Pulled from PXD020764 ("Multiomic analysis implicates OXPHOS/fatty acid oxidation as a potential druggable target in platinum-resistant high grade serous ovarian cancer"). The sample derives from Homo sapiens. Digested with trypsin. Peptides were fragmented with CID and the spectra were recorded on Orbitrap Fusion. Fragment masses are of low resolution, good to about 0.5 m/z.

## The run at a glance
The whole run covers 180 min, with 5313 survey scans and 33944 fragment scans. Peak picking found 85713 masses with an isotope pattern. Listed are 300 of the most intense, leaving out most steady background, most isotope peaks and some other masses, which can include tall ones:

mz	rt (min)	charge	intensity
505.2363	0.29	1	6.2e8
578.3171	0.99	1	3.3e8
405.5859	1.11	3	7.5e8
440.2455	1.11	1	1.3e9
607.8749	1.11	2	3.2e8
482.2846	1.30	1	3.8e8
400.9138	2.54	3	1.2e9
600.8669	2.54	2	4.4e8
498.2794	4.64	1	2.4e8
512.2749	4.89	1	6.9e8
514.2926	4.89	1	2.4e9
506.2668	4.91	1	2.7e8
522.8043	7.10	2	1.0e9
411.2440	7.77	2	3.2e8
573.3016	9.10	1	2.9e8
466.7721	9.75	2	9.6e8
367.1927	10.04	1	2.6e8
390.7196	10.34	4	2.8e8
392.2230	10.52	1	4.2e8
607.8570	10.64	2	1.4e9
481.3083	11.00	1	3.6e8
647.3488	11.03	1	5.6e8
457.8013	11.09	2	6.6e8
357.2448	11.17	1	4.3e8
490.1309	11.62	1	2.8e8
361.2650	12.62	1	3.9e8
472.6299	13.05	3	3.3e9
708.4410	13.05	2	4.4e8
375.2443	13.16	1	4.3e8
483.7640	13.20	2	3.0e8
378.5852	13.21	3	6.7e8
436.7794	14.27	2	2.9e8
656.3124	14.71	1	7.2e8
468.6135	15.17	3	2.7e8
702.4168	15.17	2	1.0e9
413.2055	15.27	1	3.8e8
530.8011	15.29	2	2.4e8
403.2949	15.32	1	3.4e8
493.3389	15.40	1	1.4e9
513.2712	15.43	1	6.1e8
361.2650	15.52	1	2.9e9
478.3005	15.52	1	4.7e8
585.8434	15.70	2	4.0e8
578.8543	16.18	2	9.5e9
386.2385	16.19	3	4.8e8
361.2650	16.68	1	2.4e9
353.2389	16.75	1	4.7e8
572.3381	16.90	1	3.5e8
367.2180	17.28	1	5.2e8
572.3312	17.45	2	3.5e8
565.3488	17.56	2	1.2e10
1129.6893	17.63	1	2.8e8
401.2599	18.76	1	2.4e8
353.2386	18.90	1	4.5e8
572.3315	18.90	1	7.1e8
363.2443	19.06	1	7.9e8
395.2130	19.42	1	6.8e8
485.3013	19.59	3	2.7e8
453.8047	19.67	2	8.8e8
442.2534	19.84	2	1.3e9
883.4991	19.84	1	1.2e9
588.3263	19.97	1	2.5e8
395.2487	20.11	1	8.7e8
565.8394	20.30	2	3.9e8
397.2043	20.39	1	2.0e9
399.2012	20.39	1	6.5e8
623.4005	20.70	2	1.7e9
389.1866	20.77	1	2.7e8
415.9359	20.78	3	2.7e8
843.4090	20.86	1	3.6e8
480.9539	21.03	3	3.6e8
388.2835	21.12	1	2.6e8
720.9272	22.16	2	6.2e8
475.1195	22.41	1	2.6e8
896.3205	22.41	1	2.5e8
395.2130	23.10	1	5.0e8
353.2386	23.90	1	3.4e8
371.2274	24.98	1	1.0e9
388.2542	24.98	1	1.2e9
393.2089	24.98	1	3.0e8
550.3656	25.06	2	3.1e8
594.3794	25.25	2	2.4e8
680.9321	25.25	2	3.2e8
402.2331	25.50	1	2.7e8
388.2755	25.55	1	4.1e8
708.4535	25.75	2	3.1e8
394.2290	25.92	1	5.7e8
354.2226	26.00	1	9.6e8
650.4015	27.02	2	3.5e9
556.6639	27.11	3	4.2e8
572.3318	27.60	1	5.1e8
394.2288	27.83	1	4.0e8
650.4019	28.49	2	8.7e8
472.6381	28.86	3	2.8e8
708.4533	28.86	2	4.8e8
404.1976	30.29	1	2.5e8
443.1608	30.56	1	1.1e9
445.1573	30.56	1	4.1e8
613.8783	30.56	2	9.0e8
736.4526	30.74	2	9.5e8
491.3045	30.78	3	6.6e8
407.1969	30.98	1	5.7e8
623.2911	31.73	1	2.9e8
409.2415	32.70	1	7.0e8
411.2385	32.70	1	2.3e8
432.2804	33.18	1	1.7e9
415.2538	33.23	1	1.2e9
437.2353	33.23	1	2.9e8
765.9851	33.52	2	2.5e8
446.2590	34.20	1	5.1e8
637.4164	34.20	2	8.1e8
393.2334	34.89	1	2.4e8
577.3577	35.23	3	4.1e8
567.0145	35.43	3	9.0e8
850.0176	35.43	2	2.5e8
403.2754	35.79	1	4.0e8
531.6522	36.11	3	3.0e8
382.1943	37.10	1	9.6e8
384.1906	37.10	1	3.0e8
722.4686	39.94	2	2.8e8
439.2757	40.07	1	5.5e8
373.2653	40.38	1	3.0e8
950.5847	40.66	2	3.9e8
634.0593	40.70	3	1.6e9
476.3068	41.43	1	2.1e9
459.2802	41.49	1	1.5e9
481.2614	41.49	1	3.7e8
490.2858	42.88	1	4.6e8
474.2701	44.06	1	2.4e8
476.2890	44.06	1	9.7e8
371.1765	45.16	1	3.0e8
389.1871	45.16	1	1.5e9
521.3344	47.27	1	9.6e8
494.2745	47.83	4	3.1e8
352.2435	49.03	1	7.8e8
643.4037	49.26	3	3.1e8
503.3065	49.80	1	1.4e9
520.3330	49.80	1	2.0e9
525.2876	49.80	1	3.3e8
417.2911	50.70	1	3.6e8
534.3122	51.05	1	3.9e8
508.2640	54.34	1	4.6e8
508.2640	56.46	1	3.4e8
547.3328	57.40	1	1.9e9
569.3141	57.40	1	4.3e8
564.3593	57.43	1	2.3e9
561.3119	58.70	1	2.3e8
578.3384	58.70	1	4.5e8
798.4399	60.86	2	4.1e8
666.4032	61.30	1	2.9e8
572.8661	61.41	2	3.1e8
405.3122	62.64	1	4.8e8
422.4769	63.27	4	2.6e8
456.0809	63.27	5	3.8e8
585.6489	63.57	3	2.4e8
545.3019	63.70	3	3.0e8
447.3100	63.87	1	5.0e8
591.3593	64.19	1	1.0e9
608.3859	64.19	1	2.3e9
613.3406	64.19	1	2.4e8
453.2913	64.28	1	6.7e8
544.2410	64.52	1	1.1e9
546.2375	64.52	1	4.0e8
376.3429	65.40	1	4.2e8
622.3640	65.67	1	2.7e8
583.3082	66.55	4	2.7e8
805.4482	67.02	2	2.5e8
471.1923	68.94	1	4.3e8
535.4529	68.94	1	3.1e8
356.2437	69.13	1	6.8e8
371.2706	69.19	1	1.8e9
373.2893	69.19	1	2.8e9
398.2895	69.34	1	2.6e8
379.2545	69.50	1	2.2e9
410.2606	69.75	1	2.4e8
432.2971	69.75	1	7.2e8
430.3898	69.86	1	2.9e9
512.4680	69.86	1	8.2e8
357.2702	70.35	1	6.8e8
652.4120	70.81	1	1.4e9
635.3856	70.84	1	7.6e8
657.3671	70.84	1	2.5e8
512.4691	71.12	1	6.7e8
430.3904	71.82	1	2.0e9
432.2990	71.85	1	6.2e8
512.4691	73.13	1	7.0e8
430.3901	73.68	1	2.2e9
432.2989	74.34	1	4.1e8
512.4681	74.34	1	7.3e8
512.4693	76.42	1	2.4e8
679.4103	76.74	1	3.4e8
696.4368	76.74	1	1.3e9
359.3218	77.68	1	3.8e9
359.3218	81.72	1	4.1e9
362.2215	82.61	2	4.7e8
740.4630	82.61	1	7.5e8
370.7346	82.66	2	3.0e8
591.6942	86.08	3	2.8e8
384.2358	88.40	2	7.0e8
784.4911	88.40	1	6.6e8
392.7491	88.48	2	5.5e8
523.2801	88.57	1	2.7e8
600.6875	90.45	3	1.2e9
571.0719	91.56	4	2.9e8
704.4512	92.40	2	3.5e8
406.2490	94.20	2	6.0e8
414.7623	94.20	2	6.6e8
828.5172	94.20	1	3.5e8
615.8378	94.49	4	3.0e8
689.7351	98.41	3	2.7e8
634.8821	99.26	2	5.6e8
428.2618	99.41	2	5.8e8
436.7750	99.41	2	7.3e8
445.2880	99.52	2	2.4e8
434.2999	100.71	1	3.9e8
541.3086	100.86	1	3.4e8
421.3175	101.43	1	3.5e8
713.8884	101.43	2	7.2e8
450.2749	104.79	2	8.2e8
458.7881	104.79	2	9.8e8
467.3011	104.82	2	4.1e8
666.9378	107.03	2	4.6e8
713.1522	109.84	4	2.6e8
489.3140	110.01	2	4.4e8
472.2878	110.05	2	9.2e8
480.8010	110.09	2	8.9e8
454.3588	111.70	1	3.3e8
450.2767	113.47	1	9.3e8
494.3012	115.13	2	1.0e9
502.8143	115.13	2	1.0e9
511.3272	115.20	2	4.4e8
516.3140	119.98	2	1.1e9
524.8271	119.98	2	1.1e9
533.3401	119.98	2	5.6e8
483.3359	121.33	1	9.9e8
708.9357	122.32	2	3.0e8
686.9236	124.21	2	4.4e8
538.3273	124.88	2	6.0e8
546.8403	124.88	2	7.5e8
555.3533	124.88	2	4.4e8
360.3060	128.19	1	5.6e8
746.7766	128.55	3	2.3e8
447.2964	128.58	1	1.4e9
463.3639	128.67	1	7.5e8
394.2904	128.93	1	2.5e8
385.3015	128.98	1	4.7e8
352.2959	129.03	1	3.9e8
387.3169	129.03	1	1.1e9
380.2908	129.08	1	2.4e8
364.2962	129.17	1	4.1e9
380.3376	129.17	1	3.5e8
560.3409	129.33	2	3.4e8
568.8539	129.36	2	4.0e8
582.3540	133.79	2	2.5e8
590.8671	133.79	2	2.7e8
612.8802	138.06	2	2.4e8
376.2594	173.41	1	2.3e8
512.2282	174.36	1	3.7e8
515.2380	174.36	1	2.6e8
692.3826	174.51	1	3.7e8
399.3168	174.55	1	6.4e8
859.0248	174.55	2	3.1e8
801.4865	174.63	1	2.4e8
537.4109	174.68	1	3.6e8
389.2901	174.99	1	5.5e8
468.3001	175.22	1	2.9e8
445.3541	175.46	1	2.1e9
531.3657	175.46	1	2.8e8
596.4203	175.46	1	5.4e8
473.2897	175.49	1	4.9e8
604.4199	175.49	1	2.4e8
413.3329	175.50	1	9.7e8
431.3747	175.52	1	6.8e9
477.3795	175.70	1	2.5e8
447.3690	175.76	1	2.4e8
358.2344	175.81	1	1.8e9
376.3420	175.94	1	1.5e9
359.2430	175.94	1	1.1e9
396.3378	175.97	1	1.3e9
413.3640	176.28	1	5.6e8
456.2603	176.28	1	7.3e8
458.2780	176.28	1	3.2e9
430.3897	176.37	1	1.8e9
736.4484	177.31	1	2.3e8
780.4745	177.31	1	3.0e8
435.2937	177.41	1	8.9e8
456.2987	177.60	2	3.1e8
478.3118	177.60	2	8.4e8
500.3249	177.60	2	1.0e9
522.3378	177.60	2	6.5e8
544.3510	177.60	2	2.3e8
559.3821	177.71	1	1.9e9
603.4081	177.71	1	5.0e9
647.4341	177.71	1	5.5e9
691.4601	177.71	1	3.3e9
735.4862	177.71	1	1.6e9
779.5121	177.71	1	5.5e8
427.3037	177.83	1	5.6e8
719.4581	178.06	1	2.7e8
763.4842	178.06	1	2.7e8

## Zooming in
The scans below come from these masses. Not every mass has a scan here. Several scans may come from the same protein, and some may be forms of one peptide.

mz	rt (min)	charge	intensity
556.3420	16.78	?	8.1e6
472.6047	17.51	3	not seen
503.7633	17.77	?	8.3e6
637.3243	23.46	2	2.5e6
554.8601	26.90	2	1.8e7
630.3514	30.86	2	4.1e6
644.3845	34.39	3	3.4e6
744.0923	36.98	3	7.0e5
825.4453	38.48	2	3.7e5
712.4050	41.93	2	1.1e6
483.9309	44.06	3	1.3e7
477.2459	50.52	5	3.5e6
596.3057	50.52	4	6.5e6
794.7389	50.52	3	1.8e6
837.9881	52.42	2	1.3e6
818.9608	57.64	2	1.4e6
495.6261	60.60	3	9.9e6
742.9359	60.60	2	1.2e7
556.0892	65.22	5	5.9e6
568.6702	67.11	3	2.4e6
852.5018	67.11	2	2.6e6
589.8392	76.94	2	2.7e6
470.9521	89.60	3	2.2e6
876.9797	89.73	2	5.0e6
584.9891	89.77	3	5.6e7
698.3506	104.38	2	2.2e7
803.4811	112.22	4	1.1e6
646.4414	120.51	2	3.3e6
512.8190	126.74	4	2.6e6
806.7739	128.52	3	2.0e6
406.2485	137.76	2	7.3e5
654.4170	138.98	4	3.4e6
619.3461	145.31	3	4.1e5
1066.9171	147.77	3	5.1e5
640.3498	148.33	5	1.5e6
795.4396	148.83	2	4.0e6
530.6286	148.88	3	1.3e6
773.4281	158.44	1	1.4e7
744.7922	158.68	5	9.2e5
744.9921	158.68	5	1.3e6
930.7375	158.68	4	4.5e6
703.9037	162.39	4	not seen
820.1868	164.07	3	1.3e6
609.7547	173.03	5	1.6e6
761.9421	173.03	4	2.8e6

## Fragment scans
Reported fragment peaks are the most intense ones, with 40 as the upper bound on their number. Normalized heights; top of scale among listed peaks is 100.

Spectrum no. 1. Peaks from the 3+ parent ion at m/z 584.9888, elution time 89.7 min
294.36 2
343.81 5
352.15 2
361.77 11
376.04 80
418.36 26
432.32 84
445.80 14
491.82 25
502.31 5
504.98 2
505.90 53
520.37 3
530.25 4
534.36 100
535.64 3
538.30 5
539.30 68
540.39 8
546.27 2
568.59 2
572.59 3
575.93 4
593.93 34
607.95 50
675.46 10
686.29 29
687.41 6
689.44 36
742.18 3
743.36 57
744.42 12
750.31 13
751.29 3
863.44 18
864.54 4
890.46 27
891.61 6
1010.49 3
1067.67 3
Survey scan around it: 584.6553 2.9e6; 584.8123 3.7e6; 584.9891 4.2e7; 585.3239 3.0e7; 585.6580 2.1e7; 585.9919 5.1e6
Proposed peptide: [+229.1629]-YHGYIFGFYK[+229.1629], 99%
Identified fragments: 534.36 -> b7++, 432.32 -> b5++, 376.04 -> y1 or b4++, 539.30 -> y2, 743.36 -> y4, 505.90 -> b6++, 607.95 -> b8++, 689.44 -> b9++, 686.29 -> y3, 890.46 -> y5, 863.44 -> b5, 445.80 -> y5++, 750.31 -> b4, 744.42 -> y4 isotope, 540.39 -> y2 isotope, 891.61 -> y5 isotope, 687.41 -> y3 isotope, 343.81 -> y3++, 864.54 -> b5 isotope, 530.25 -> b2, 751.29 -> b4 isotope, 1010.49 -> b6

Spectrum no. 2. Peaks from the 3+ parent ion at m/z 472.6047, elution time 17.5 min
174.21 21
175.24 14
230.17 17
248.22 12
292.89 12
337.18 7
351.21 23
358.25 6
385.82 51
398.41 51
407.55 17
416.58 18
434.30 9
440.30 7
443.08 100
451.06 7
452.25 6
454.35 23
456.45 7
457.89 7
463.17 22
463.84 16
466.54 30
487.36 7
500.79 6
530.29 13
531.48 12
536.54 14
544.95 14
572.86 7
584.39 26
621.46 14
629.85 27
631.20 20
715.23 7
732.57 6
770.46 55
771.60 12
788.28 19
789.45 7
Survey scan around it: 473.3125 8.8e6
Proposed peptide: [+229.1629]-RVSEMPAAK[+42.0106]R, 99%
Identified fragments: 398.41 -> y3-H2O, 466.54 -> y8++, 584.39 -> y5, 351.21 -> b4++, 621.46 -> b9++, 536.54 -> b8++, 292.89 -> y5++, 456.45 -> b6-H2O++, 487.36 -> y4, 500.79 -> b7++

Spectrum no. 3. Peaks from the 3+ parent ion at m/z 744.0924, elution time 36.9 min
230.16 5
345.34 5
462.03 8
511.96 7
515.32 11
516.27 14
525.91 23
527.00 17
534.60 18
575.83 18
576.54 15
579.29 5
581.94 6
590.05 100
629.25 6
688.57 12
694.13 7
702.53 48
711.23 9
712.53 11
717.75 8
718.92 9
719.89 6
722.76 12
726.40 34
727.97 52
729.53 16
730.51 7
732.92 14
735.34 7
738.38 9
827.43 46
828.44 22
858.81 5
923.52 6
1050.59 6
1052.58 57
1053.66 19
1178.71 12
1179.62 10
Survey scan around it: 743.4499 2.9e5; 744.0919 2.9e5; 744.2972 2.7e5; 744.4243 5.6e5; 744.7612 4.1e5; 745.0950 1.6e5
Proposed peptide: [+229.1629]-RPLPTQQQPQPSQK[+42.0106]LGR, 99%
Identified fragments: 590.05 -> b8++, 1052.58 -> y9, 702.53 -> b10++, 827.43 -> y7, 525.91 -> b7++, 828.44 -> y7 isotope, 1053.66 -> y9 isotope, 1178.71 -> b8, 712.53 -> y6-H2O, 515.32 -> y4, 1179.62 -> b8 isotope, 718.92 -> y12++, 738.38 -> p-H2O+++, 462.03 -> b6++, 1050.59 -> b7, 581.94 -> y10-H2O++, 579.29 -> b3-NH3, 345.34 -> y3, 858.81 -> b13++

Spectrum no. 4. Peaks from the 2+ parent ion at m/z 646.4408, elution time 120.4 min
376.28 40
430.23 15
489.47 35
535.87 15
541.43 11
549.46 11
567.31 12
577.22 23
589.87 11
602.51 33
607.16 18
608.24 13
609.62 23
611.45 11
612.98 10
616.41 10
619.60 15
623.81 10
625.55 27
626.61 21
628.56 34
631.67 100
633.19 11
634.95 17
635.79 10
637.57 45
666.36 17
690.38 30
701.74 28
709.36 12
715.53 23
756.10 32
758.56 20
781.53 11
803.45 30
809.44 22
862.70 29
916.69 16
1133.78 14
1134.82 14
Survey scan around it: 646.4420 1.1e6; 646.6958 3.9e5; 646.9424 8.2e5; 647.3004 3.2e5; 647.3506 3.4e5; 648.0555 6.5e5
Proposed peptide: [+229.1629]-SLFLIIK[+229.1629], 85%; or [+229.1629]-SLFILLK[+229.1629], 10%
The sequence fits with Ile and with Leu.
Identified fragments, taking the likeliest candidate: 637.57 -> p-H2O++, 376.28 -> y1, 489.47 -> y2, 602.51 -> y3, 690.38 -> b4, 803.45 -> b5, 862.70 -> y5, 715.53 -> y4, 577.22 -> b3, 916.69 -> b6, 430.23 -> b2, 549.46 -> a3

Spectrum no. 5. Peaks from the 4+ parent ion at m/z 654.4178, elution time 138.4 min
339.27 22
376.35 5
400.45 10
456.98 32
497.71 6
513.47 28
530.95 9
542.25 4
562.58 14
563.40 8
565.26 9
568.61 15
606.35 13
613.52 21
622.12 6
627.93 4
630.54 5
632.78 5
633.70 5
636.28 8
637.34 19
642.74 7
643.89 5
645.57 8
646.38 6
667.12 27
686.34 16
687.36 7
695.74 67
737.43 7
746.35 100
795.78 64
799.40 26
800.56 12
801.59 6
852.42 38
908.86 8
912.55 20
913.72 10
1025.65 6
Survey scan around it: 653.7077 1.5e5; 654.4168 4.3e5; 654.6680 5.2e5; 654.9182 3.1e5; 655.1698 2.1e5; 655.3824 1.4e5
Proposed peptide: [+229.1629]-QLASGLLLVTGPLVLNRVPLRR, 90%
Identified fragments: 746.35 -> y13++, 695.74 -> y12++, 795.78 -> y14++, 852.42 -> y15++, 456.98 -> b7++, 513.47 -> b8++, 667.12 -> y11++, 799.40 -> b6, 613.52 -> b10++, 912.55 -> b7, 686.34 -> b5, 568.61 -> y15+++, 606.35 -> y16+++, 800.56 -> b6 isotope, 400.45 -> b6++, 913.72 -> b7 isotope, 530.95 -> y14+++, 908.86 -> y16++, 687.36 -> b5 isotope, 1025.65 -> b8, 497.71 -> y13+++, 632.78 -> b11-H2O++, 542.25 -> b3

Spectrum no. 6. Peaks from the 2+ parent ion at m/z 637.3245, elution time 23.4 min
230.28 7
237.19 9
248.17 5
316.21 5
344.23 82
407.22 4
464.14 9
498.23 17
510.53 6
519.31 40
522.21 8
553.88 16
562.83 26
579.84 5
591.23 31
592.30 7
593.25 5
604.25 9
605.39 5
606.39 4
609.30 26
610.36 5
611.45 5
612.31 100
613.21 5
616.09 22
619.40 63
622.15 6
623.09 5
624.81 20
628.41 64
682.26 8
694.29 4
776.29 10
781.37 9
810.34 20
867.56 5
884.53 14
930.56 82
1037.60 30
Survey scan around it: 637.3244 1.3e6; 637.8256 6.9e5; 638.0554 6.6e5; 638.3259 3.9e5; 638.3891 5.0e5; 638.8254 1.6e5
Proposed peptide: [+229.1629]-NPGPSQGK[+42.0106]SM, 99%
Identified fragments: 344.23 -> b1, 930.56 -> y9, 628.41 -> p-H2O++, 519.31 -> b8++, 1037.60 -> b8, 562.83 -> b9++, 810.34 -> b6, 498.23 -> b3, 776.29 -> y7, 464.14 -> y4, 237.19 -> y2, 682.26 -> b5, 867.56 -> b7, 316.21 -> a1, 407.22 -> y3

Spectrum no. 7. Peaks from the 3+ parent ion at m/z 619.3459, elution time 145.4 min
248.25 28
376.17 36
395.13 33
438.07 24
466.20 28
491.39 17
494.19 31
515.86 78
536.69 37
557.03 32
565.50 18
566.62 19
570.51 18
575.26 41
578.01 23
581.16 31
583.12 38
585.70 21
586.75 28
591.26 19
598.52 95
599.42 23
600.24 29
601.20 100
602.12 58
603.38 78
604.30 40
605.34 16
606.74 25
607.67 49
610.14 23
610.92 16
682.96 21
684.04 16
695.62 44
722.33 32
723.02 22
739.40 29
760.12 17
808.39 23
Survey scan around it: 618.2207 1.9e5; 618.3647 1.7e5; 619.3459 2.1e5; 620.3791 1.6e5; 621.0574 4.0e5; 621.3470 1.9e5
Proposed peptide: [+229.1629]-VYWIASVIQTAGYR, 90%
Identified fragments: 515.86 -> b7-H2O++, 395.13 -> y3, 466.20 -> y4, 808.39 -> y7, 682.96 -> y12++, 760.12 -> b12++

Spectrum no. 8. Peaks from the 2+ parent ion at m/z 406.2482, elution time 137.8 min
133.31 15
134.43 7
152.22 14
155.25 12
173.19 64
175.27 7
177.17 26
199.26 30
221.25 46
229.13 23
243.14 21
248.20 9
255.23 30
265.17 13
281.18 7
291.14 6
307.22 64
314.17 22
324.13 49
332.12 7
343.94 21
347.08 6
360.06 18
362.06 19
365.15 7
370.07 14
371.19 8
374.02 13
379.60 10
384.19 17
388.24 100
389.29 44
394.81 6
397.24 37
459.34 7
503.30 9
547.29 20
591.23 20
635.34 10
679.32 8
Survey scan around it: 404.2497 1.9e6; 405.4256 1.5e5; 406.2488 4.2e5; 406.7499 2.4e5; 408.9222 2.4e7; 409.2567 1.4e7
Proposed peptide: unidentified

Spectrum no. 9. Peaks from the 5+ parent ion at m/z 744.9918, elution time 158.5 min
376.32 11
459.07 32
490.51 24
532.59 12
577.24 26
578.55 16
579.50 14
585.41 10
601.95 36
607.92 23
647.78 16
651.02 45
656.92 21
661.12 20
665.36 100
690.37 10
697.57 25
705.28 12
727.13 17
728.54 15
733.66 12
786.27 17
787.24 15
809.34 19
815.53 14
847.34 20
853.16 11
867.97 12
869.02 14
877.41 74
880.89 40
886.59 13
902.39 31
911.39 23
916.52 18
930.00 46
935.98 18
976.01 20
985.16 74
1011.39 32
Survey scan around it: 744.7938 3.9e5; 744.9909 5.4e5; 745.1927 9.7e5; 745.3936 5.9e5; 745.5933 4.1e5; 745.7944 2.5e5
Proposed peptide: [+229.1629]-FNVLHWHIVDDQSFPYQSITFPELSNK[+229.1629] selected as M+1, 30%; or [+229.1629]-FNVLHWHIVDDQ[+0.9840]SFPYQSITFPELSNK[+229.1629], 25%; or [+229.1629]-FN[+0.9840]VLHWHIVDDQSFPYQSITFPELSNK[+229.1629], 25%
Identified fragments, taking the likeliest candidate: 877.41 -> y13++, 459.07 -> y6++, 577.24 -> y3, 490.51 -> y2, 911.39 -> b13++, 607.92 -> b13+++, 656.92 -> b14+++, 916.52 -> y6, 786.27 -> b17+++, 886.59 -> b20+++, 532.59 -> y7++, 376.32 -> y1, 690.37 -> y4

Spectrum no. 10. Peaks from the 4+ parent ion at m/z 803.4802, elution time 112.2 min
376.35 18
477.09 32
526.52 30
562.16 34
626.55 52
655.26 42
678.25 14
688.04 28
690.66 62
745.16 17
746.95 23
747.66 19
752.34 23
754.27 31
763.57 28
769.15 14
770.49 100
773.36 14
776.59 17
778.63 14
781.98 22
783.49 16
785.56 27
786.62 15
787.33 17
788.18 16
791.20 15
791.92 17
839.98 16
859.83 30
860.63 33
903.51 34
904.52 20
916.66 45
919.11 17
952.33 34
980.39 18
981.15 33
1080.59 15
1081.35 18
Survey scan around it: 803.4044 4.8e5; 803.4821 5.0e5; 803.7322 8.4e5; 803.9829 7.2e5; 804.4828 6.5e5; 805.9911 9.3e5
Proposed peptide: [+229.1629]-RLNIIIVAEGAIDTQNK[+229.1629]PITSEK[+229.1629], 99%
Identified fragments: 770.49 -> b17+++, 690.66 -> b11++, 626.55 -> b9++, 916.66 -> y12++, 655.26 -> b10++, 562.16 -> b8++, 903.51 -> y6, 952.33 -> y13++, 477.09 -> b6++, 859.83 -> y11++, 526.52 -> b7++, 688.04 -> y8++, 746.95 -> b12++, 904.52 -> y6 isotope, 376.35 -> y1, 980.39 -> y14++, 919.11 -> b15++, 1080.59 -> y16++

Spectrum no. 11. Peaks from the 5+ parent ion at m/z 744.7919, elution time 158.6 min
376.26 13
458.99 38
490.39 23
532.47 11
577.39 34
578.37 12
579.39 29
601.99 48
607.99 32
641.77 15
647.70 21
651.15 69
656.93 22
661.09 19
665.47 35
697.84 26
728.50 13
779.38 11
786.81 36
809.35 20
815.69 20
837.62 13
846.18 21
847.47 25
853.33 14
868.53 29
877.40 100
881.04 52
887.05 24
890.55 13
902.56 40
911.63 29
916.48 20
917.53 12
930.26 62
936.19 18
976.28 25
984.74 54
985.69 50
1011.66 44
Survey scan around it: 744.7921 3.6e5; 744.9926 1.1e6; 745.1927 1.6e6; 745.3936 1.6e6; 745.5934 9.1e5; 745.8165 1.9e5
Proposed peptide: [+229.1629]-FNVLHWHIVDDQSFPYQSITFPELSNK[+229.1629], 90%
Identified fragments: 877.40 -> y13++, 984.74 -> b14++, 458.99 -> y6++, 577.39 -> y3, 607.99 -> b13+++, 490.39 -> y2, 656.93 -> b14+++, 916.48 -> y6, 376.26 -> y1, 578.37 -> y3 isotope, 917.53 -> y6 isotope, 532.47 -> y7++

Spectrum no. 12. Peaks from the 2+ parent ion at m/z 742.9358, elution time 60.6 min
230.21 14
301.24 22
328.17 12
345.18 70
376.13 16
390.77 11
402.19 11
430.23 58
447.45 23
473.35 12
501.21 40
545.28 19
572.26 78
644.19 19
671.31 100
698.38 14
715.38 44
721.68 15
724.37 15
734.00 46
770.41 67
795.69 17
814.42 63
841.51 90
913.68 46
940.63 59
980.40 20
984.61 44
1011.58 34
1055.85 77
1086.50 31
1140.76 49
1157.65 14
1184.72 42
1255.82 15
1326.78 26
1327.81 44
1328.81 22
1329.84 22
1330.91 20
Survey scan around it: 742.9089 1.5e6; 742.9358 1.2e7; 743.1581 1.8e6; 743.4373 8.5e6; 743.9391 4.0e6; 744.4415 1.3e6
Proposed peptide: [+229.1629]-AEAAVVAVAEK[+42.0106]R, 99%
Identified fragments: 671.31 -> b5, 841.51 -> b7, 572.26 -> b4, 345.18 -> y2, 770.41 -> b6, 814.42 -> y7, 940.63 -> b8, 430.23 -> b2, 1140.76 -> b10, 734.00 -> p-H2O++, 913.68 -> y8, 984.61 -> y9, 715.38 -> y6, 1184.72 -> y11, 501.21 -> b3, 1011.58 -> b9, 301.24 -> b1, 545.28 -> y4, 644.19 -> y5, 698.38 -> y6-NH3, 328.17 -> y2-NH3, 473.35 -> a3, 402.19 -> a2

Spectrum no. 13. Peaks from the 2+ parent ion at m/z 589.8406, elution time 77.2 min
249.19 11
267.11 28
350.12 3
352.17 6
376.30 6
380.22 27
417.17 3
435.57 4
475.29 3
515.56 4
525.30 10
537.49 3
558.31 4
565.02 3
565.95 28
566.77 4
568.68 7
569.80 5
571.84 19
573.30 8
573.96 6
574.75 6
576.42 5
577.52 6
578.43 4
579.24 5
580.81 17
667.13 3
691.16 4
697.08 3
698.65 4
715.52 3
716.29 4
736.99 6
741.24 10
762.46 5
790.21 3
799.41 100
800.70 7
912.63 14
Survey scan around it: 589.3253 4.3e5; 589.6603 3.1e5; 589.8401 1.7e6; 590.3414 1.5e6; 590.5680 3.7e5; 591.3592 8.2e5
Proposed peptide: [+42.0106]-SHLPMK[+42.0106]LLR, 95%
Identified fragments: 799.41 -> y6, 267.11 -> b2, 380.22 -> b3, 580.81 -> p-H2O++, 912.63 -> y7, 249.19 -> b2-H2O, 525.30 -> y8++, 352.17 -> a3

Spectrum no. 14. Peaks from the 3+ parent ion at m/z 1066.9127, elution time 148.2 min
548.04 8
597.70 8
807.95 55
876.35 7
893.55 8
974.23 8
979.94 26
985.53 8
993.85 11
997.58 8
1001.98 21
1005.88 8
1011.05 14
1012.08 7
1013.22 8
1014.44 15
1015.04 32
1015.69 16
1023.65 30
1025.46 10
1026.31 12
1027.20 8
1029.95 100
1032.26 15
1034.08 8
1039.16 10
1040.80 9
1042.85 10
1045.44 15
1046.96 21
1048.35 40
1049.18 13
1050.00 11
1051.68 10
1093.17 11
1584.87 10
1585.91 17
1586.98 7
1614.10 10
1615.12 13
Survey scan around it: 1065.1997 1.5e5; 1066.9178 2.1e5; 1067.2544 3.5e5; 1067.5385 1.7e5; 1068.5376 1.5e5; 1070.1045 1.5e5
Proposed peptide: [+229.1629]-DMETIGFAVYEVPPELVGQ[+0.9840]PAVHLK[+229.1629], 35%; or [+229.1629]-DMETIGFAVYEVPPELVGQPAVHLK[+229.1629] selected as M+1, 20%
Deamidation and a 13C precursor both add about 1 Da.
Identified fragments, taking the likeliest candidate: 807.95 -> y13++, 1023.65 -> b7, 1011.05 -> b16++, 1615.12 -> y13, 1051.68 -> b17-H2O++, 1584.87 -> b12, 893.55 -> y6, 597.70 -> b9++, 548.04 -> b8++, 876.35 -> b6

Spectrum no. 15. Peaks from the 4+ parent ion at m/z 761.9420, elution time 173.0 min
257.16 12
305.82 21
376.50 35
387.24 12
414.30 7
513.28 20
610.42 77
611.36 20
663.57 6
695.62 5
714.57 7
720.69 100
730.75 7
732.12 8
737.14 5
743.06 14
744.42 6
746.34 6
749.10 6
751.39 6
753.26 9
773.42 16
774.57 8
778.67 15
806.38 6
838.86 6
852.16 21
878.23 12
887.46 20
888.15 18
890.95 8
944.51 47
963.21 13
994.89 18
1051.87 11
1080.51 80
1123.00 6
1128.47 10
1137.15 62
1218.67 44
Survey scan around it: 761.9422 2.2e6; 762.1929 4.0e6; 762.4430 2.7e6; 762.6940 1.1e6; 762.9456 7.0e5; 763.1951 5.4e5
Proposed peptide: [+229.1629]-AIPQLQGYLRSVFALTNGIYPHK[+229.1629], 99%
Identified fragments: 1080.51 -> b18++, 610.42 -> y3, 1137.15 -> b19++, 944.51 -> b15++, 1218.67 -> b20++, 376.50 -> y1, 305.82 -> y3++, 852.16 -> b13++, 513.28 -> y2, 611.36 -> y3 isotope, 887.46 -> b14++, 994.89 -> b16++, 773.42 -> y4, 778.67 -> b12++, 387.24 -> y4++, 257.16 -> y2++, 1051.87 -> b17++, 774.57 -> y4 isotope, 414.30 -> b2, 838.86 -> y13++

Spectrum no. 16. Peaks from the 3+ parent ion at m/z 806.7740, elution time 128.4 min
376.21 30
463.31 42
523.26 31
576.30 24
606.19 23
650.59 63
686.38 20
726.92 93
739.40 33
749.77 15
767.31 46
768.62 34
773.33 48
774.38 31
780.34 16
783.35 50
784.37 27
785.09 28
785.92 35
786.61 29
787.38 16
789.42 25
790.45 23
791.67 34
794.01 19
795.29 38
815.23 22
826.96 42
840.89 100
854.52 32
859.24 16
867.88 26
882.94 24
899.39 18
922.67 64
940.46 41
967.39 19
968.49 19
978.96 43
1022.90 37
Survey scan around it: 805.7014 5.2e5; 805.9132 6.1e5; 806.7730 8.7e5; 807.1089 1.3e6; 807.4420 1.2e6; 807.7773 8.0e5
Proposed peptide: [+229.1629]-IWTHPWC[+57.0215]LQLDYISK[+229.1629], 99%
Identified fragments: 840.89 -> b11++, 783.35 -> b10++, 767.31 -> b4, 978.96 -> b13++, 463.31 -> y2, 739.40 -> y4, 854.52 -> y5, 376.21 -> y1, 576.30 -> y3, 606.19 -> b7++, 967.39 -> y6

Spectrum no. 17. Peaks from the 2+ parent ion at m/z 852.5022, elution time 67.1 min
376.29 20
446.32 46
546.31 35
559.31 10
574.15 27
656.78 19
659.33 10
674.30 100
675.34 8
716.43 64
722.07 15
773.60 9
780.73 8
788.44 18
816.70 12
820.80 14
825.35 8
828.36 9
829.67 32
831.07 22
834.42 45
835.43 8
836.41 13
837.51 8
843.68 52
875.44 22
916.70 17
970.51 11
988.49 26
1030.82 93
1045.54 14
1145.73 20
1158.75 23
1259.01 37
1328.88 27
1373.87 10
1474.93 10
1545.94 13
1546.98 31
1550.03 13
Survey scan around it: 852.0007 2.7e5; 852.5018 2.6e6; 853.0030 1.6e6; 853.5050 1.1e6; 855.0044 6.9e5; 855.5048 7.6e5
Proposed peptide: [+229.1629]-TDLDNSIGIK[+42.0106]K[+229.1629], 99%
Identified fragments: 674.30 -> b4, 1030.82 -> y7, 716.43 -> y4, 843.68 -> p-H2O++, 446.32 -> b2, 1259.01 -> y9, 546.31 -> y2, 829.67 -> y5, 1328.88 -> b10, 988.49 -> b7, 1158.75 -> b9, 875.44 -> b6, 1145.73 -> y8, 376.29 -> y1, 788.44 -> b5, 916.70 -> y6, 1045.54 -> b8, 970.51 -> b7-H2O, 559.31 -> b3, 1373.87 -> y10, 659.33 -> y3, 675.34 -> b4 isotope

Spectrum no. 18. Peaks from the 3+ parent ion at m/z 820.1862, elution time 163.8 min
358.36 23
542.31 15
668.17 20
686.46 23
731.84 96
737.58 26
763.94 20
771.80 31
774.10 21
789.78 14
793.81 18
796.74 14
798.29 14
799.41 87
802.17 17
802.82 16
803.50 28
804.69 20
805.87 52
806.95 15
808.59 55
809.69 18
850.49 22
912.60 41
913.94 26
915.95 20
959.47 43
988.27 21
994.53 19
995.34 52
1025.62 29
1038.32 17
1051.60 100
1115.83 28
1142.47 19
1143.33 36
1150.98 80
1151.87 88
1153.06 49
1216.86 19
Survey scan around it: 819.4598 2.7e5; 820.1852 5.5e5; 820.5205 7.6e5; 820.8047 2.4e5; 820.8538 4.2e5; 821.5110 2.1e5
Against scan 5, this peptide measures about 156.11 Da lighter. Recurring here: scan 5's b3, b5, b6, b7 and b8. Shifted by that mass, divided by the ion's charge: scan 5's y13++ to 668.17 (y12++ here), y15++ to 774.10 (y14++ here).
Proposed peptide: [+229.1629]-QLASGLLLVTGPLVLNRVPLR, 99%
Identified fragments: 1051.60 -> y20++, 799.41 -> b6, 959.47 -> y18++, 912.60 -> b7, 1025.62 -> b8, 358.36 -> b1, 686.46 -> b5, 850.49 -> y7-NH3, 774.10 -> y14++, 988.27 -> b17++, 668.17 -> y12++, 915.95 -> y17++, 994.53 -> y19++, 542.31 -> b3, 796.74 -> b14++

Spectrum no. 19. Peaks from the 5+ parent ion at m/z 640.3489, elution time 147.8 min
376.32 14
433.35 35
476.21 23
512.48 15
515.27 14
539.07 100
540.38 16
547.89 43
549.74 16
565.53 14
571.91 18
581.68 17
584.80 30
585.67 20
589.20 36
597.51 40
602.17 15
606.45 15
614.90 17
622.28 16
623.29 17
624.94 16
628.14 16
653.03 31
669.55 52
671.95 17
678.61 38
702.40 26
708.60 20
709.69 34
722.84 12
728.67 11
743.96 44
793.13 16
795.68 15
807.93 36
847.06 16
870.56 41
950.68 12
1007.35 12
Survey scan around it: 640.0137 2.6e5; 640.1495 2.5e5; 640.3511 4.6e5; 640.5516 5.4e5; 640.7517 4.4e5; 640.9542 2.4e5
Proposed peptide: [+229.1629]-DMETIGFAVYEVPPELVGQPAVHLK[+229.1629], 85%
Identified fragments: 807.93 -> y13++, 702.40 -> y17+++, 476.21 -> b2, 571.91 -> y14+++, 614.90 -> y15+++, 793.13 -> b12++, 376.32 -> y1

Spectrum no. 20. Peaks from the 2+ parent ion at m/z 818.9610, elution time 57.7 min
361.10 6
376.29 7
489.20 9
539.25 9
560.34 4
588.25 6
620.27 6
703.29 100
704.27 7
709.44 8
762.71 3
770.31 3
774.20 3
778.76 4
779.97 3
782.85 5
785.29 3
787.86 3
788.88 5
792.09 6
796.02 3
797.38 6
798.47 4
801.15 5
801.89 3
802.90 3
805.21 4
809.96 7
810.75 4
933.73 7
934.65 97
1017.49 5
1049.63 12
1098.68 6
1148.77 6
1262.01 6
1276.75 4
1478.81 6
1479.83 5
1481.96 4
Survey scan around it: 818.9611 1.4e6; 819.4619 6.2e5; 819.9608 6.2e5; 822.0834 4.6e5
Proposed peptide: [+229.1629]-MQVDPQK[+42.0106]YK[+229.1629], 99%
Identified fragments: 703.29 -> b4, 934.65 -> y5, 1049.63 -> y6, 489.20 -> b2, 539.25 -> y2, 709.44 -> y3, 809.96 -> p-H2O++, 376.29 -> y1, 704.27 -> b4 isotope, 588.25 -> b3, 1098.68 -> b7, 361.10 -> b1, 1148.77 -> y7, 560.34 -> a3, 1276.75 -> y8

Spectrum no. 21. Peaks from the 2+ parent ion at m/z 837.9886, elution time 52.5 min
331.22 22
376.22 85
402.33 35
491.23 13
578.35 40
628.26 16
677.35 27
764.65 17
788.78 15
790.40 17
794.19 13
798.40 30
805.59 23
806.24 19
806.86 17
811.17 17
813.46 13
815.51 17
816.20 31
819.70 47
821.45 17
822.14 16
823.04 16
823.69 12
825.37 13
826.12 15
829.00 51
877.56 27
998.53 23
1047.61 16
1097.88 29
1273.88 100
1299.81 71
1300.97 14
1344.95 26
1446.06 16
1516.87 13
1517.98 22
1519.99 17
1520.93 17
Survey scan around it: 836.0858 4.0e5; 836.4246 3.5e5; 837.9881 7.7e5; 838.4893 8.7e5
Proposed peptide: [+229.1629]-TAPEK[+42.0106]SLVSDK[+229.1629], 99%
Identified fragments: 1273.88 -> y9, 376.22 -> y1, 1299.81 -> b10, 829.00 -> p-H2O++, 578.35 -> y3, 402.33 -> b2, 798.40 -> b5, 1097.88 -> b8, 677.35 -> y4, 877.56 -> y6, 1344.95 -> y10, 998.53 -> b7, 331.22 -> b1, 790.40 -> y5, 1047.61 -> y7, 628.26 -> b4, 1300.97 -> b10 isotope, 491.23 -> y2

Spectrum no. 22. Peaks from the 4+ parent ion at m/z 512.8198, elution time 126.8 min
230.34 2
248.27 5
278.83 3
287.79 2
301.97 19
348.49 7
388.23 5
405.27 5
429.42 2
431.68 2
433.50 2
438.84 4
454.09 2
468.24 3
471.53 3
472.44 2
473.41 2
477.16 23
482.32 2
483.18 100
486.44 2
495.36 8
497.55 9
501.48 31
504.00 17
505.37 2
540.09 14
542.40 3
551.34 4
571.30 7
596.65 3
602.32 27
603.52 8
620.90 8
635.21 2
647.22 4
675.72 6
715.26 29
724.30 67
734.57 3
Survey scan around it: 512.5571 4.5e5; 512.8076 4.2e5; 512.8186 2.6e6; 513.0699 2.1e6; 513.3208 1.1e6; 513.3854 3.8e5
Proposed peptide: [+229.1629]-ASITPGTILIILTGRHR, 99%
Identified fragments: 483.18 -> y8++ or y13+++, 724.30 -> y13++, 501.48 -> b3, 715.26 -> y13-H2O++ or y13-NH3++, 602.32 -> b4, 301.97 -> b4++, 540.09 -> y9++, 388.23 -> b2, 468.24 -> y3, 542.40 -> b9++

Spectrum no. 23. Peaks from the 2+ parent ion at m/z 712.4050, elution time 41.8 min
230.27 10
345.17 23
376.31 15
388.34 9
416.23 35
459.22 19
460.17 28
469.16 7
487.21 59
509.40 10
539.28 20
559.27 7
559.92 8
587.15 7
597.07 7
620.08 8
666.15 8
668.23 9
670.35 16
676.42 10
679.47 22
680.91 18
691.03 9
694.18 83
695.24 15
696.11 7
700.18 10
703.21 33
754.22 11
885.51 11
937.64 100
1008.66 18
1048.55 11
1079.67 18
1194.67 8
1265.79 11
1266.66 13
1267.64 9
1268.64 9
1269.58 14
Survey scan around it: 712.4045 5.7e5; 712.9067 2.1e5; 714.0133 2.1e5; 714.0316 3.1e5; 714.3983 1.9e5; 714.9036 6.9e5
Proposed peptide: [+229.1629]-DAAPK[+42.0106]MYK[+229.1629], 99%
Identified fragments: 937.64 -> y5, 487.21 -> b3, 416.23 -> b2, 703.21 -> p-H2O++, 345.17 -> b1, 539.28 -> y2, 459.22 -> a3, 1079.67 -> y7, 1008.66 -> y6, 670.35 -> y3, 376.31 -> y1, 885.51 -> b6, 1048.55 -> b7, 388.34 -> a2

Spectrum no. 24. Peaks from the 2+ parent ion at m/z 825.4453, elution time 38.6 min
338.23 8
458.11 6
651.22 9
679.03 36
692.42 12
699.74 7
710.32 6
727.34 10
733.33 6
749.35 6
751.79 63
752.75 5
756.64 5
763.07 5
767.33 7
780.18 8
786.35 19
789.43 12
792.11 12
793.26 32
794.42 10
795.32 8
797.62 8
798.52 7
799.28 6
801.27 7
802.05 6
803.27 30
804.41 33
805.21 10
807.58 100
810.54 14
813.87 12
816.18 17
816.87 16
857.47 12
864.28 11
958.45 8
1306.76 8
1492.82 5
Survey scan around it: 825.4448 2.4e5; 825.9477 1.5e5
Proposed peptide: [+229.1629]-NNSFTAPSTVGK[+42.0106]R, 90%
Identified fragments: 793.26 -> b5, 786.35 -> y7, 816.18 -> p-H2O++, 857.47 -> y8, 692.42 -> b4, 864.28 -> b6, 794.42 -> b5 isotope, 958.45 -> y9, 1306.76 -> y12, 458.11 -> b2

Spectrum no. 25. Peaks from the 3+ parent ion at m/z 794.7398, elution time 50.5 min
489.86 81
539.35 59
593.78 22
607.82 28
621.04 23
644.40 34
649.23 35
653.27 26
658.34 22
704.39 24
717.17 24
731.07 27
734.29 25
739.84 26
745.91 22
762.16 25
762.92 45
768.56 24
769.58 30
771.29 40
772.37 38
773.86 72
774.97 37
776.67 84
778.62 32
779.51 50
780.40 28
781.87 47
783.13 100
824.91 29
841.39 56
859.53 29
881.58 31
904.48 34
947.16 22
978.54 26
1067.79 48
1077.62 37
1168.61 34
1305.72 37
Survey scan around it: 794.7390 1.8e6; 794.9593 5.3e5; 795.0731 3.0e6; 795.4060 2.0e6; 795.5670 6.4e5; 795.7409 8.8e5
Proposed peptide: [+229.1629]-ELMTHHVHTYGLIMGGSNR, 99%
Identified fragments: 489.86 -> b6++, 539.35 -> b7++, 841.39 -> b5, 1067.79 -> y10, 771.29 -> y14++, 1077.62 -> b7, 1305.72 -> y12, 1168.61 -> y11, 904.48 -> y9, 881.58 -> b13++, 824.91 -> b12++, 607.82 -> b8++, 731.07 -> b10-H2O++ or b18-H2O+++, 739.84 -> b10++, 978.54 -> b6, 653.27 -> y12++, 734.29 -> y7, 768.56 -> b11++, 704.39 -> b4, 947.16 -> b14++ or y17-H2O++, 658.34 -> b9++

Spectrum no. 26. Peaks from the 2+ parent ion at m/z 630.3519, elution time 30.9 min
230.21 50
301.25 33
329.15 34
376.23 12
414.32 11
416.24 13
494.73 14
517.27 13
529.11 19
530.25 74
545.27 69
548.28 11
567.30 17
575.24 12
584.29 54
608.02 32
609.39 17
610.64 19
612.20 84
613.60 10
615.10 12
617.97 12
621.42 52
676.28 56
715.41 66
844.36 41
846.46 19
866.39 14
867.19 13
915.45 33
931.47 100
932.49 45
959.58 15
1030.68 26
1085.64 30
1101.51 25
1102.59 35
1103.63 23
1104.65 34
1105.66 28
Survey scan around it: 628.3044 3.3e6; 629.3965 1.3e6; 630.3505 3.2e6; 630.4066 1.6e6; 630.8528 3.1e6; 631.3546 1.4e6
Proposed peptide: [+229.1629]-VSEMPAAK[+42.0106]R, 99%
Identified fragments: 931.47 -> y8, 545.27 -> b3, 715.41 -> y6, 676.28 -> b4, 584.29 -> y5, 621.42 -> p-H2O++, 932.49 -> y8 isotope, 844.36 -> y7, 329.15 -> b1, 301.25 -> a1, 915.45 -> b7, 1085.64 -> b8, 567.30 -> y5-NH3, 517.27 -> a3, 416.24 -> y3 or b2

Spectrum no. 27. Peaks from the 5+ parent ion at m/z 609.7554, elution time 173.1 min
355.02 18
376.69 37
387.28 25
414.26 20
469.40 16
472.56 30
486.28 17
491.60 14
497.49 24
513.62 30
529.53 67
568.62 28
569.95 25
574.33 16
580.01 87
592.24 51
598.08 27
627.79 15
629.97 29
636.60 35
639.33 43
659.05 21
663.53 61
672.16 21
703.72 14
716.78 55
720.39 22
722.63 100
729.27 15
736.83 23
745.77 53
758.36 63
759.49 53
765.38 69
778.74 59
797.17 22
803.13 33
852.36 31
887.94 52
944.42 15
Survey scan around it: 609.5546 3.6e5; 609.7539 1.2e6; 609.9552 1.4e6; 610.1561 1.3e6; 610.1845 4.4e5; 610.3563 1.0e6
Same neutral mass as scan 15, in a different charge state and at about the same time. The peaks in common include that scan's b12++, b13++, b14++, b15++, y1 and y2.
Proposed peptide: [+229.1629]-AIPQLQGYLRSVFALTNGIYPHK[+229.1629], 99%
Identified fragments: 722.63 -> y17+++, 765.38 -> y18+++, 529.53 -> y7++, 778.74 -> b12++, 745.77 -> y11++, 887.94 -> b14++, 376.69 -> y1, 636.60 -> y9++, 803.13 -> y19+++, 852.36 -> b13++, 472.56 -> y6++, 513.62 -> y2, 736.83 -> y11-H2O++, 720.39 -> b11-H2O++, 672.16 -> y10++, 729.27 -> b11++, 944.42 -> b15++, 703.72 -> y16+++

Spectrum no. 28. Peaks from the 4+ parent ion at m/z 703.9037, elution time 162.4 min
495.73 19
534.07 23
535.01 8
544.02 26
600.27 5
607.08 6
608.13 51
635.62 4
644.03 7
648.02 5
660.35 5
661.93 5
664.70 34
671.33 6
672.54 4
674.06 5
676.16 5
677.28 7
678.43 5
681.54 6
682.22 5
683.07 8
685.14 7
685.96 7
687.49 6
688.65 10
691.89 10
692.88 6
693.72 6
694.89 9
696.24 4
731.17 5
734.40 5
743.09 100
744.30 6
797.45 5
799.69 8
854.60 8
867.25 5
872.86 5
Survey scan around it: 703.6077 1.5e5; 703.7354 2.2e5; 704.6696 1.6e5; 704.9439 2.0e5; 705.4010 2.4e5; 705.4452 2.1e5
Proposed peptide: [+229.1629]-AITYFEIFLPTSLPPELHHK[+229.1629] selected as M+1, 90%
Identified fragments: 743.09 -> y11++, 608.13 -> b8++, 664.70 -> b9++, 544.02 -> y7++, 495.73 -> y11+++ or y6++, 694.89 -> y10++, 799.69 -> y12++

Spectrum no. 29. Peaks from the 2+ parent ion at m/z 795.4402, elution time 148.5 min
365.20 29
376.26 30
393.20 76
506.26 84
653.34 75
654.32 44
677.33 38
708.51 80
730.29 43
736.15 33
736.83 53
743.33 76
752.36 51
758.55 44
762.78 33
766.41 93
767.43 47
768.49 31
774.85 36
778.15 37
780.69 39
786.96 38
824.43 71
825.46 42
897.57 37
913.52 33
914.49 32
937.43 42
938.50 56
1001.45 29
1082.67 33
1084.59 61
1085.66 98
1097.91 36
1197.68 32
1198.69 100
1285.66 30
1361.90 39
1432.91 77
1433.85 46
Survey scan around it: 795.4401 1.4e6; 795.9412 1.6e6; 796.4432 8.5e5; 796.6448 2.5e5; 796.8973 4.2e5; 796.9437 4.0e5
Proposed peptide: [+229.1629]-YLFIFSVANMR, 99%
Identified fragments: 766.41 -> b4, 506.26 -> b2, 393.20 -> b1, 653.34 -> b3, 824.43 -> y7, 1084.59 -> y9, 767.43 -> b4 isotope, 937.43 -> y8, 825.46 -> y7 isotope, 677.33 -> y6, 913.52 -> b5, 1197.68 -> y10, 365.20 -> a1

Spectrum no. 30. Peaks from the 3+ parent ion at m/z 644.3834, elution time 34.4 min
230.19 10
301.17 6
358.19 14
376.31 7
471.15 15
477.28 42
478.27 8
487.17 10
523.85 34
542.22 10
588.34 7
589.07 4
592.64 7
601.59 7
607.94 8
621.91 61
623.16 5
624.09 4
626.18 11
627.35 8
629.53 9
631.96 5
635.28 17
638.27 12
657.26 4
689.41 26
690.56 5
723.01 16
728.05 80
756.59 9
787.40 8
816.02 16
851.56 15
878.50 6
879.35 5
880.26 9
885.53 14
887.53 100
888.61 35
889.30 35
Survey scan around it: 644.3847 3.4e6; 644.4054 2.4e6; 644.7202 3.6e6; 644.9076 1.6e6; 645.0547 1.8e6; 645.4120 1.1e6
Proposed peptide: [+229.1629]-AGEK[+42.0106]VEK[+229.1629]PDTK[+229.1629], 99%
Identified fragments: 728.05 -> b9++, 621.91 -> b7++, 477.28 -> y2, 523.85 -> y5++, 689.41 -> y4, 723.01 -> y8++, 816.02 -> y10++, 885.53 -> b6, 358.19 -> b2, 487.17 -> b3, 787.40 -> y9++, 478.27 -> y2 isotope, 588.34 -> y6++, 376.31 -> y1, 301.17 -> b1, 690.56 -> y4 isotope, 657.26 -> b4

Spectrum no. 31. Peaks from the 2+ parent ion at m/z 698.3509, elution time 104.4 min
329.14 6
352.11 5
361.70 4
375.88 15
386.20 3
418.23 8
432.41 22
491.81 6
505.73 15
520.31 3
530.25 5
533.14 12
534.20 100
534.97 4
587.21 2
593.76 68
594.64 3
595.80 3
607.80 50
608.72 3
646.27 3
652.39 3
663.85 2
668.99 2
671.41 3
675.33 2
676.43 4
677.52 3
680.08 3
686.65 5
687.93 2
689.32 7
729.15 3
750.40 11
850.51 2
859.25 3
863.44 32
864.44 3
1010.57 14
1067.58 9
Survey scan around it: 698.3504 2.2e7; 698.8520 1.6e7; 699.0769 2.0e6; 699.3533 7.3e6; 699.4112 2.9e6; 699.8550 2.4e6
Relative to scan 1, the neutral mass is about 357.26 Da lighter. The peaks in common include scan 1's b2, b4, b5, b5++, b6, b6++, b7++ and b8++. Shifted by that mass: that scan's y3 to 329.14 (y2 here), y4 to 386.20 (y3 here), y5 to 533.14 (y4 here).
Proposed peptide: [+229.1629]-YHGYIFGFY, 99%
Identified fragments: 534.20 -> b7++, 607.80 -> b8++, 863.44 -> b5, 432.41 -> b5++, 505.73 -> b6++, 375.88 -> b4++, 1010.57 -> b6, 533.14 -> y4, 750.40 -> b4, 1067.58 -> b7, 689.32 -> p-H2O++, 329.14 -> y2, 530.25 -> b2, 646.27 -> y5, 864.44 -> b5 isotope, 386.20 -> y3, 587.21 -> b3

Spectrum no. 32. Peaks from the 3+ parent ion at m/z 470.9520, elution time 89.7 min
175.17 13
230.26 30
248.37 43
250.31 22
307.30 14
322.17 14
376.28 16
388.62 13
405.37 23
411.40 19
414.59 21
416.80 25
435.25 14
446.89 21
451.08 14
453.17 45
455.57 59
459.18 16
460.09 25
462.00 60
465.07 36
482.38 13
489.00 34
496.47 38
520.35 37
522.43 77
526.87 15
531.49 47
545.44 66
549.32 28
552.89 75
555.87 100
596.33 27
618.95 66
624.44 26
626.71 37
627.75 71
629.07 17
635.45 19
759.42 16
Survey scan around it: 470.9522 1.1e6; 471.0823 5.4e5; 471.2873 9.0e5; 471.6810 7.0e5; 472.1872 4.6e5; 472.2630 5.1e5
Proposed peptide: [+229.1629]-IRNYLSIFR, 99%
Identified fragments: 522.43 -> y4, 618.95 -> b8++, 545.44 -> b7++, 465.07 -> p-H2O+++, 489.00 -> b6++, 596.33 -> b3-NH3, 250.31 -> b2++, 635.45 -> y5, 435.25 -> y3, 307.30 -> b3++, 322.17 -> y2, 388.62 -> b4++, 175.17 -> y1, 482.38 -> b2-NH3

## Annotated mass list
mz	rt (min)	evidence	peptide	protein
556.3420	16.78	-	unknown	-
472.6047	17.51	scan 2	[+229.1629]-RVSEMPAAK[+42.0106]R	GTF2F1
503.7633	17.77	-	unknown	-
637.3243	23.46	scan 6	[+229.1629]-NPGPSQGK[+42.0106]SM	ATRX
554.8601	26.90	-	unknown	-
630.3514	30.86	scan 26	[+229.1629]-VSEMPAAK[+42.0106]R	GTF2F1
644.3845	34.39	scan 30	[+229.1629]-AGEK[+42.0106]VEK[+229.1629]PDTK[+229.1629]	RPL6
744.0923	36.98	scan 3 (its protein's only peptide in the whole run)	[+229.1629]-RPLPTQQQPQPSQK[+42.0106]LGR	CXXC1 (rests on one peptide)
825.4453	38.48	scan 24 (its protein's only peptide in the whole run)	[+229.1629]-NNSFTAPSTVGK[+42.0106]R	PARN (rests on one peptide)
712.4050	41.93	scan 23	[+229.1629]-DAAPK[+42.0106]MYK[+229.1629]	SLC25A3
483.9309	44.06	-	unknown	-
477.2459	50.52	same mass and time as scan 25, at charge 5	[+229.1629]-ELMTHHVHTYGLIMGGSNR	DDX18
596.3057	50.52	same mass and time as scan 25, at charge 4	[+229.1629]-ELMTHHVHTYGLIMGGSNR	DDX18
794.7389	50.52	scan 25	[+229.1629]-ELMTHHVHTYGLIMGGSNR	DDX18
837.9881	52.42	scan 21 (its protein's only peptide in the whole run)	[+229.1629]-TAPEK[+42.0106]SLVSDK[+229.1629]	LAD1 (rests on one peptide)
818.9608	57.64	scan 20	[+229.1629]-MQVDPQK[+42.0106]YK[+229.1629]	SLC25A3
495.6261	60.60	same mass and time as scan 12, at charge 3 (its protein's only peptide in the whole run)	[+229.1629]-AEAAVVAVAEK[+42.0106]R	SELENOH (rests on one peptide)
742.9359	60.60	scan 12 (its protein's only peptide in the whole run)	[+229.1629]-AEAAVVAVAEK[+42.0106]R	SELENOH (rests on one peptide)
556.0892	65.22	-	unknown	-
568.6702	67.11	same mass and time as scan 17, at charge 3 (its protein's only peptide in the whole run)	[+229.1629]-TDLDNSIGIK[+42.0106]K[+229.1629]	ESF1 (rests on one peptide)
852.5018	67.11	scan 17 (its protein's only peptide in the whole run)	[+229.1629]-TDLDNSIGIK[+42.0106]K[+229.1629]	ESF1 (rests on one peptide)
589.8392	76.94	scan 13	[+42.0106]-SHLPMK[+42.0106]LLR	DDX18
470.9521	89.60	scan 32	[+229.1629]-IRNYLSIFR	CAPN1
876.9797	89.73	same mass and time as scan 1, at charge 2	[+229.1629]-YHGYIFGFYK[+229.1629]	HEXB
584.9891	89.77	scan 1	[+229.1629]-YHGYIFGFYK[+229.1629]	HEXB
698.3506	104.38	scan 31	[+229.1629]-YHGYIFGFY	HEXB
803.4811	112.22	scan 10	[+229.1629]-RLNIIIVAEGAIDTQNK[+229.1629]PITSEK[+229.1629]	PFKP
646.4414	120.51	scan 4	[+229.1629]-SLFLIIK[+229.1629]	PSME4 (or a close relative)
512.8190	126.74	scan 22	[+229.1629]-ASITPGTILIILTGRHR	RPL6
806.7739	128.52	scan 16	[+229.1629]-IWTHPWC[+57.0215]LQLDYISK[+229.1629]	ATRX
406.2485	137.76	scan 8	unknown	-
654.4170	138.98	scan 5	[+229.1629]-QLASGLLLVTGPLVLNRVPLRR	RPL6
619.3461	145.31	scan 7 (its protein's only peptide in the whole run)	[+229.1629]-VYWIASVIQTAGYR	L3MBTL2 (rests on one peptide)
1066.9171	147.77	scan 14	[+229.1629]-DMETIGFAVYEVPPELVGQ[+0.9840]PAVHLK[+229.1629] (only a guess)	CAPN1, if the peptide is right
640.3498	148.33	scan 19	[+229.1629]-DMETIGFAVYEVPPELVGQPAVHLK[+229.1629]	CAPN1
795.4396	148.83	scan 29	[+229.1629]-YLFIFSVANMR	MRTO4
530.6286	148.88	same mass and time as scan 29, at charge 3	[+229.1629]-YLFIFSVANMR	MRTO4
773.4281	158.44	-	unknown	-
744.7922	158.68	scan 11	[+229.1629]-FNVLHWHIVDDQSFPYQSITFPELSNK[+229.1629]	HEXB
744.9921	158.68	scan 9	[+229.1629]-FNVLHWHIVDDQSFPYQSITFPELSNK[+229.1629] selected as M+1 (only a guess)	HEXB, if the peptide is right
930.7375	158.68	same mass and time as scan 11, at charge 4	[+229.1629]-FNVLHWHIVDDQSFPYQSITFPELSNK[+229.1629]	HEXB
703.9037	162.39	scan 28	[+229.1629]-AITYFEIFLPTSLPPELHHK[+229.1629] selected as M+1	PSME4
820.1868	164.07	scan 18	[+229.1629]-QLASGLLLVTGPLVLNRVPLR	RPL6
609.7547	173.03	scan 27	[+229.1629]-AIPQLQGYLRSVFALTNGIYPHK[+229.1629]	RPL6
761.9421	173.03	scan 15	[+229.1629]-AIPQLQGYLRSVFALTNGIYPHK[+229.1629]	RPL6

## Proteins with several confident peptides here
- Scans 1, 11 and 31: 3 peptides of Beta-hexosaminidase subunit beta (HEXB, P07686). These scans cover residues 101-110 and 231-257 of its 556 residues. Scan 9 may belong here too.
- Scans 2 and 26: 2 peptides of General transcription factor IIF subunit 1 (GTF2F1, P35269). These scans cover residues 413-422 of its 517 residues.
- Scans 4 and 28: 2 peptides of Proteasome activator complex subunit 4 (PSME4, Q14997). These scans cover residues 210-229 and 889-895 of its 1843 residues. 1 of the peptides could also come from a close relative.
- Scans 5, 15, 18, 22, 27 and 30: 5 peptides of Large ribosomal subunit protein eL6 (RPL6, Q02878). These scans cover residues 2-12, 142-158, 167-188 and 263-285 of its 288 residues.
- Scans 6 and 16: 2 peptides of Transcriptional regulator ATRX (ATRX, P46100). These scans cover residues 1882-1896 and 2483-2492 of its 2492 residues.
- Scans 13 and 25: 2 peptides of ATP-dependent RNA helicase DDX18 (DDX18, Q9NVP1). These scans cover residues 2-10 and 273-291 of its 670 residues.
- Scans 19 and 32: 2 peptides of Calpain-1 catalytic subunit (CAPN1, P07384). These scans cover residues 437-461 and 617-625 of its 714 residues. Scan 14 may belong here too.
- Scans 20 and 23: 2 peptides of Solute carrier family 25 member 3 (SLC25A3, Q00325). These scans cover residues 93-101 and 202-209 of its 362 residues.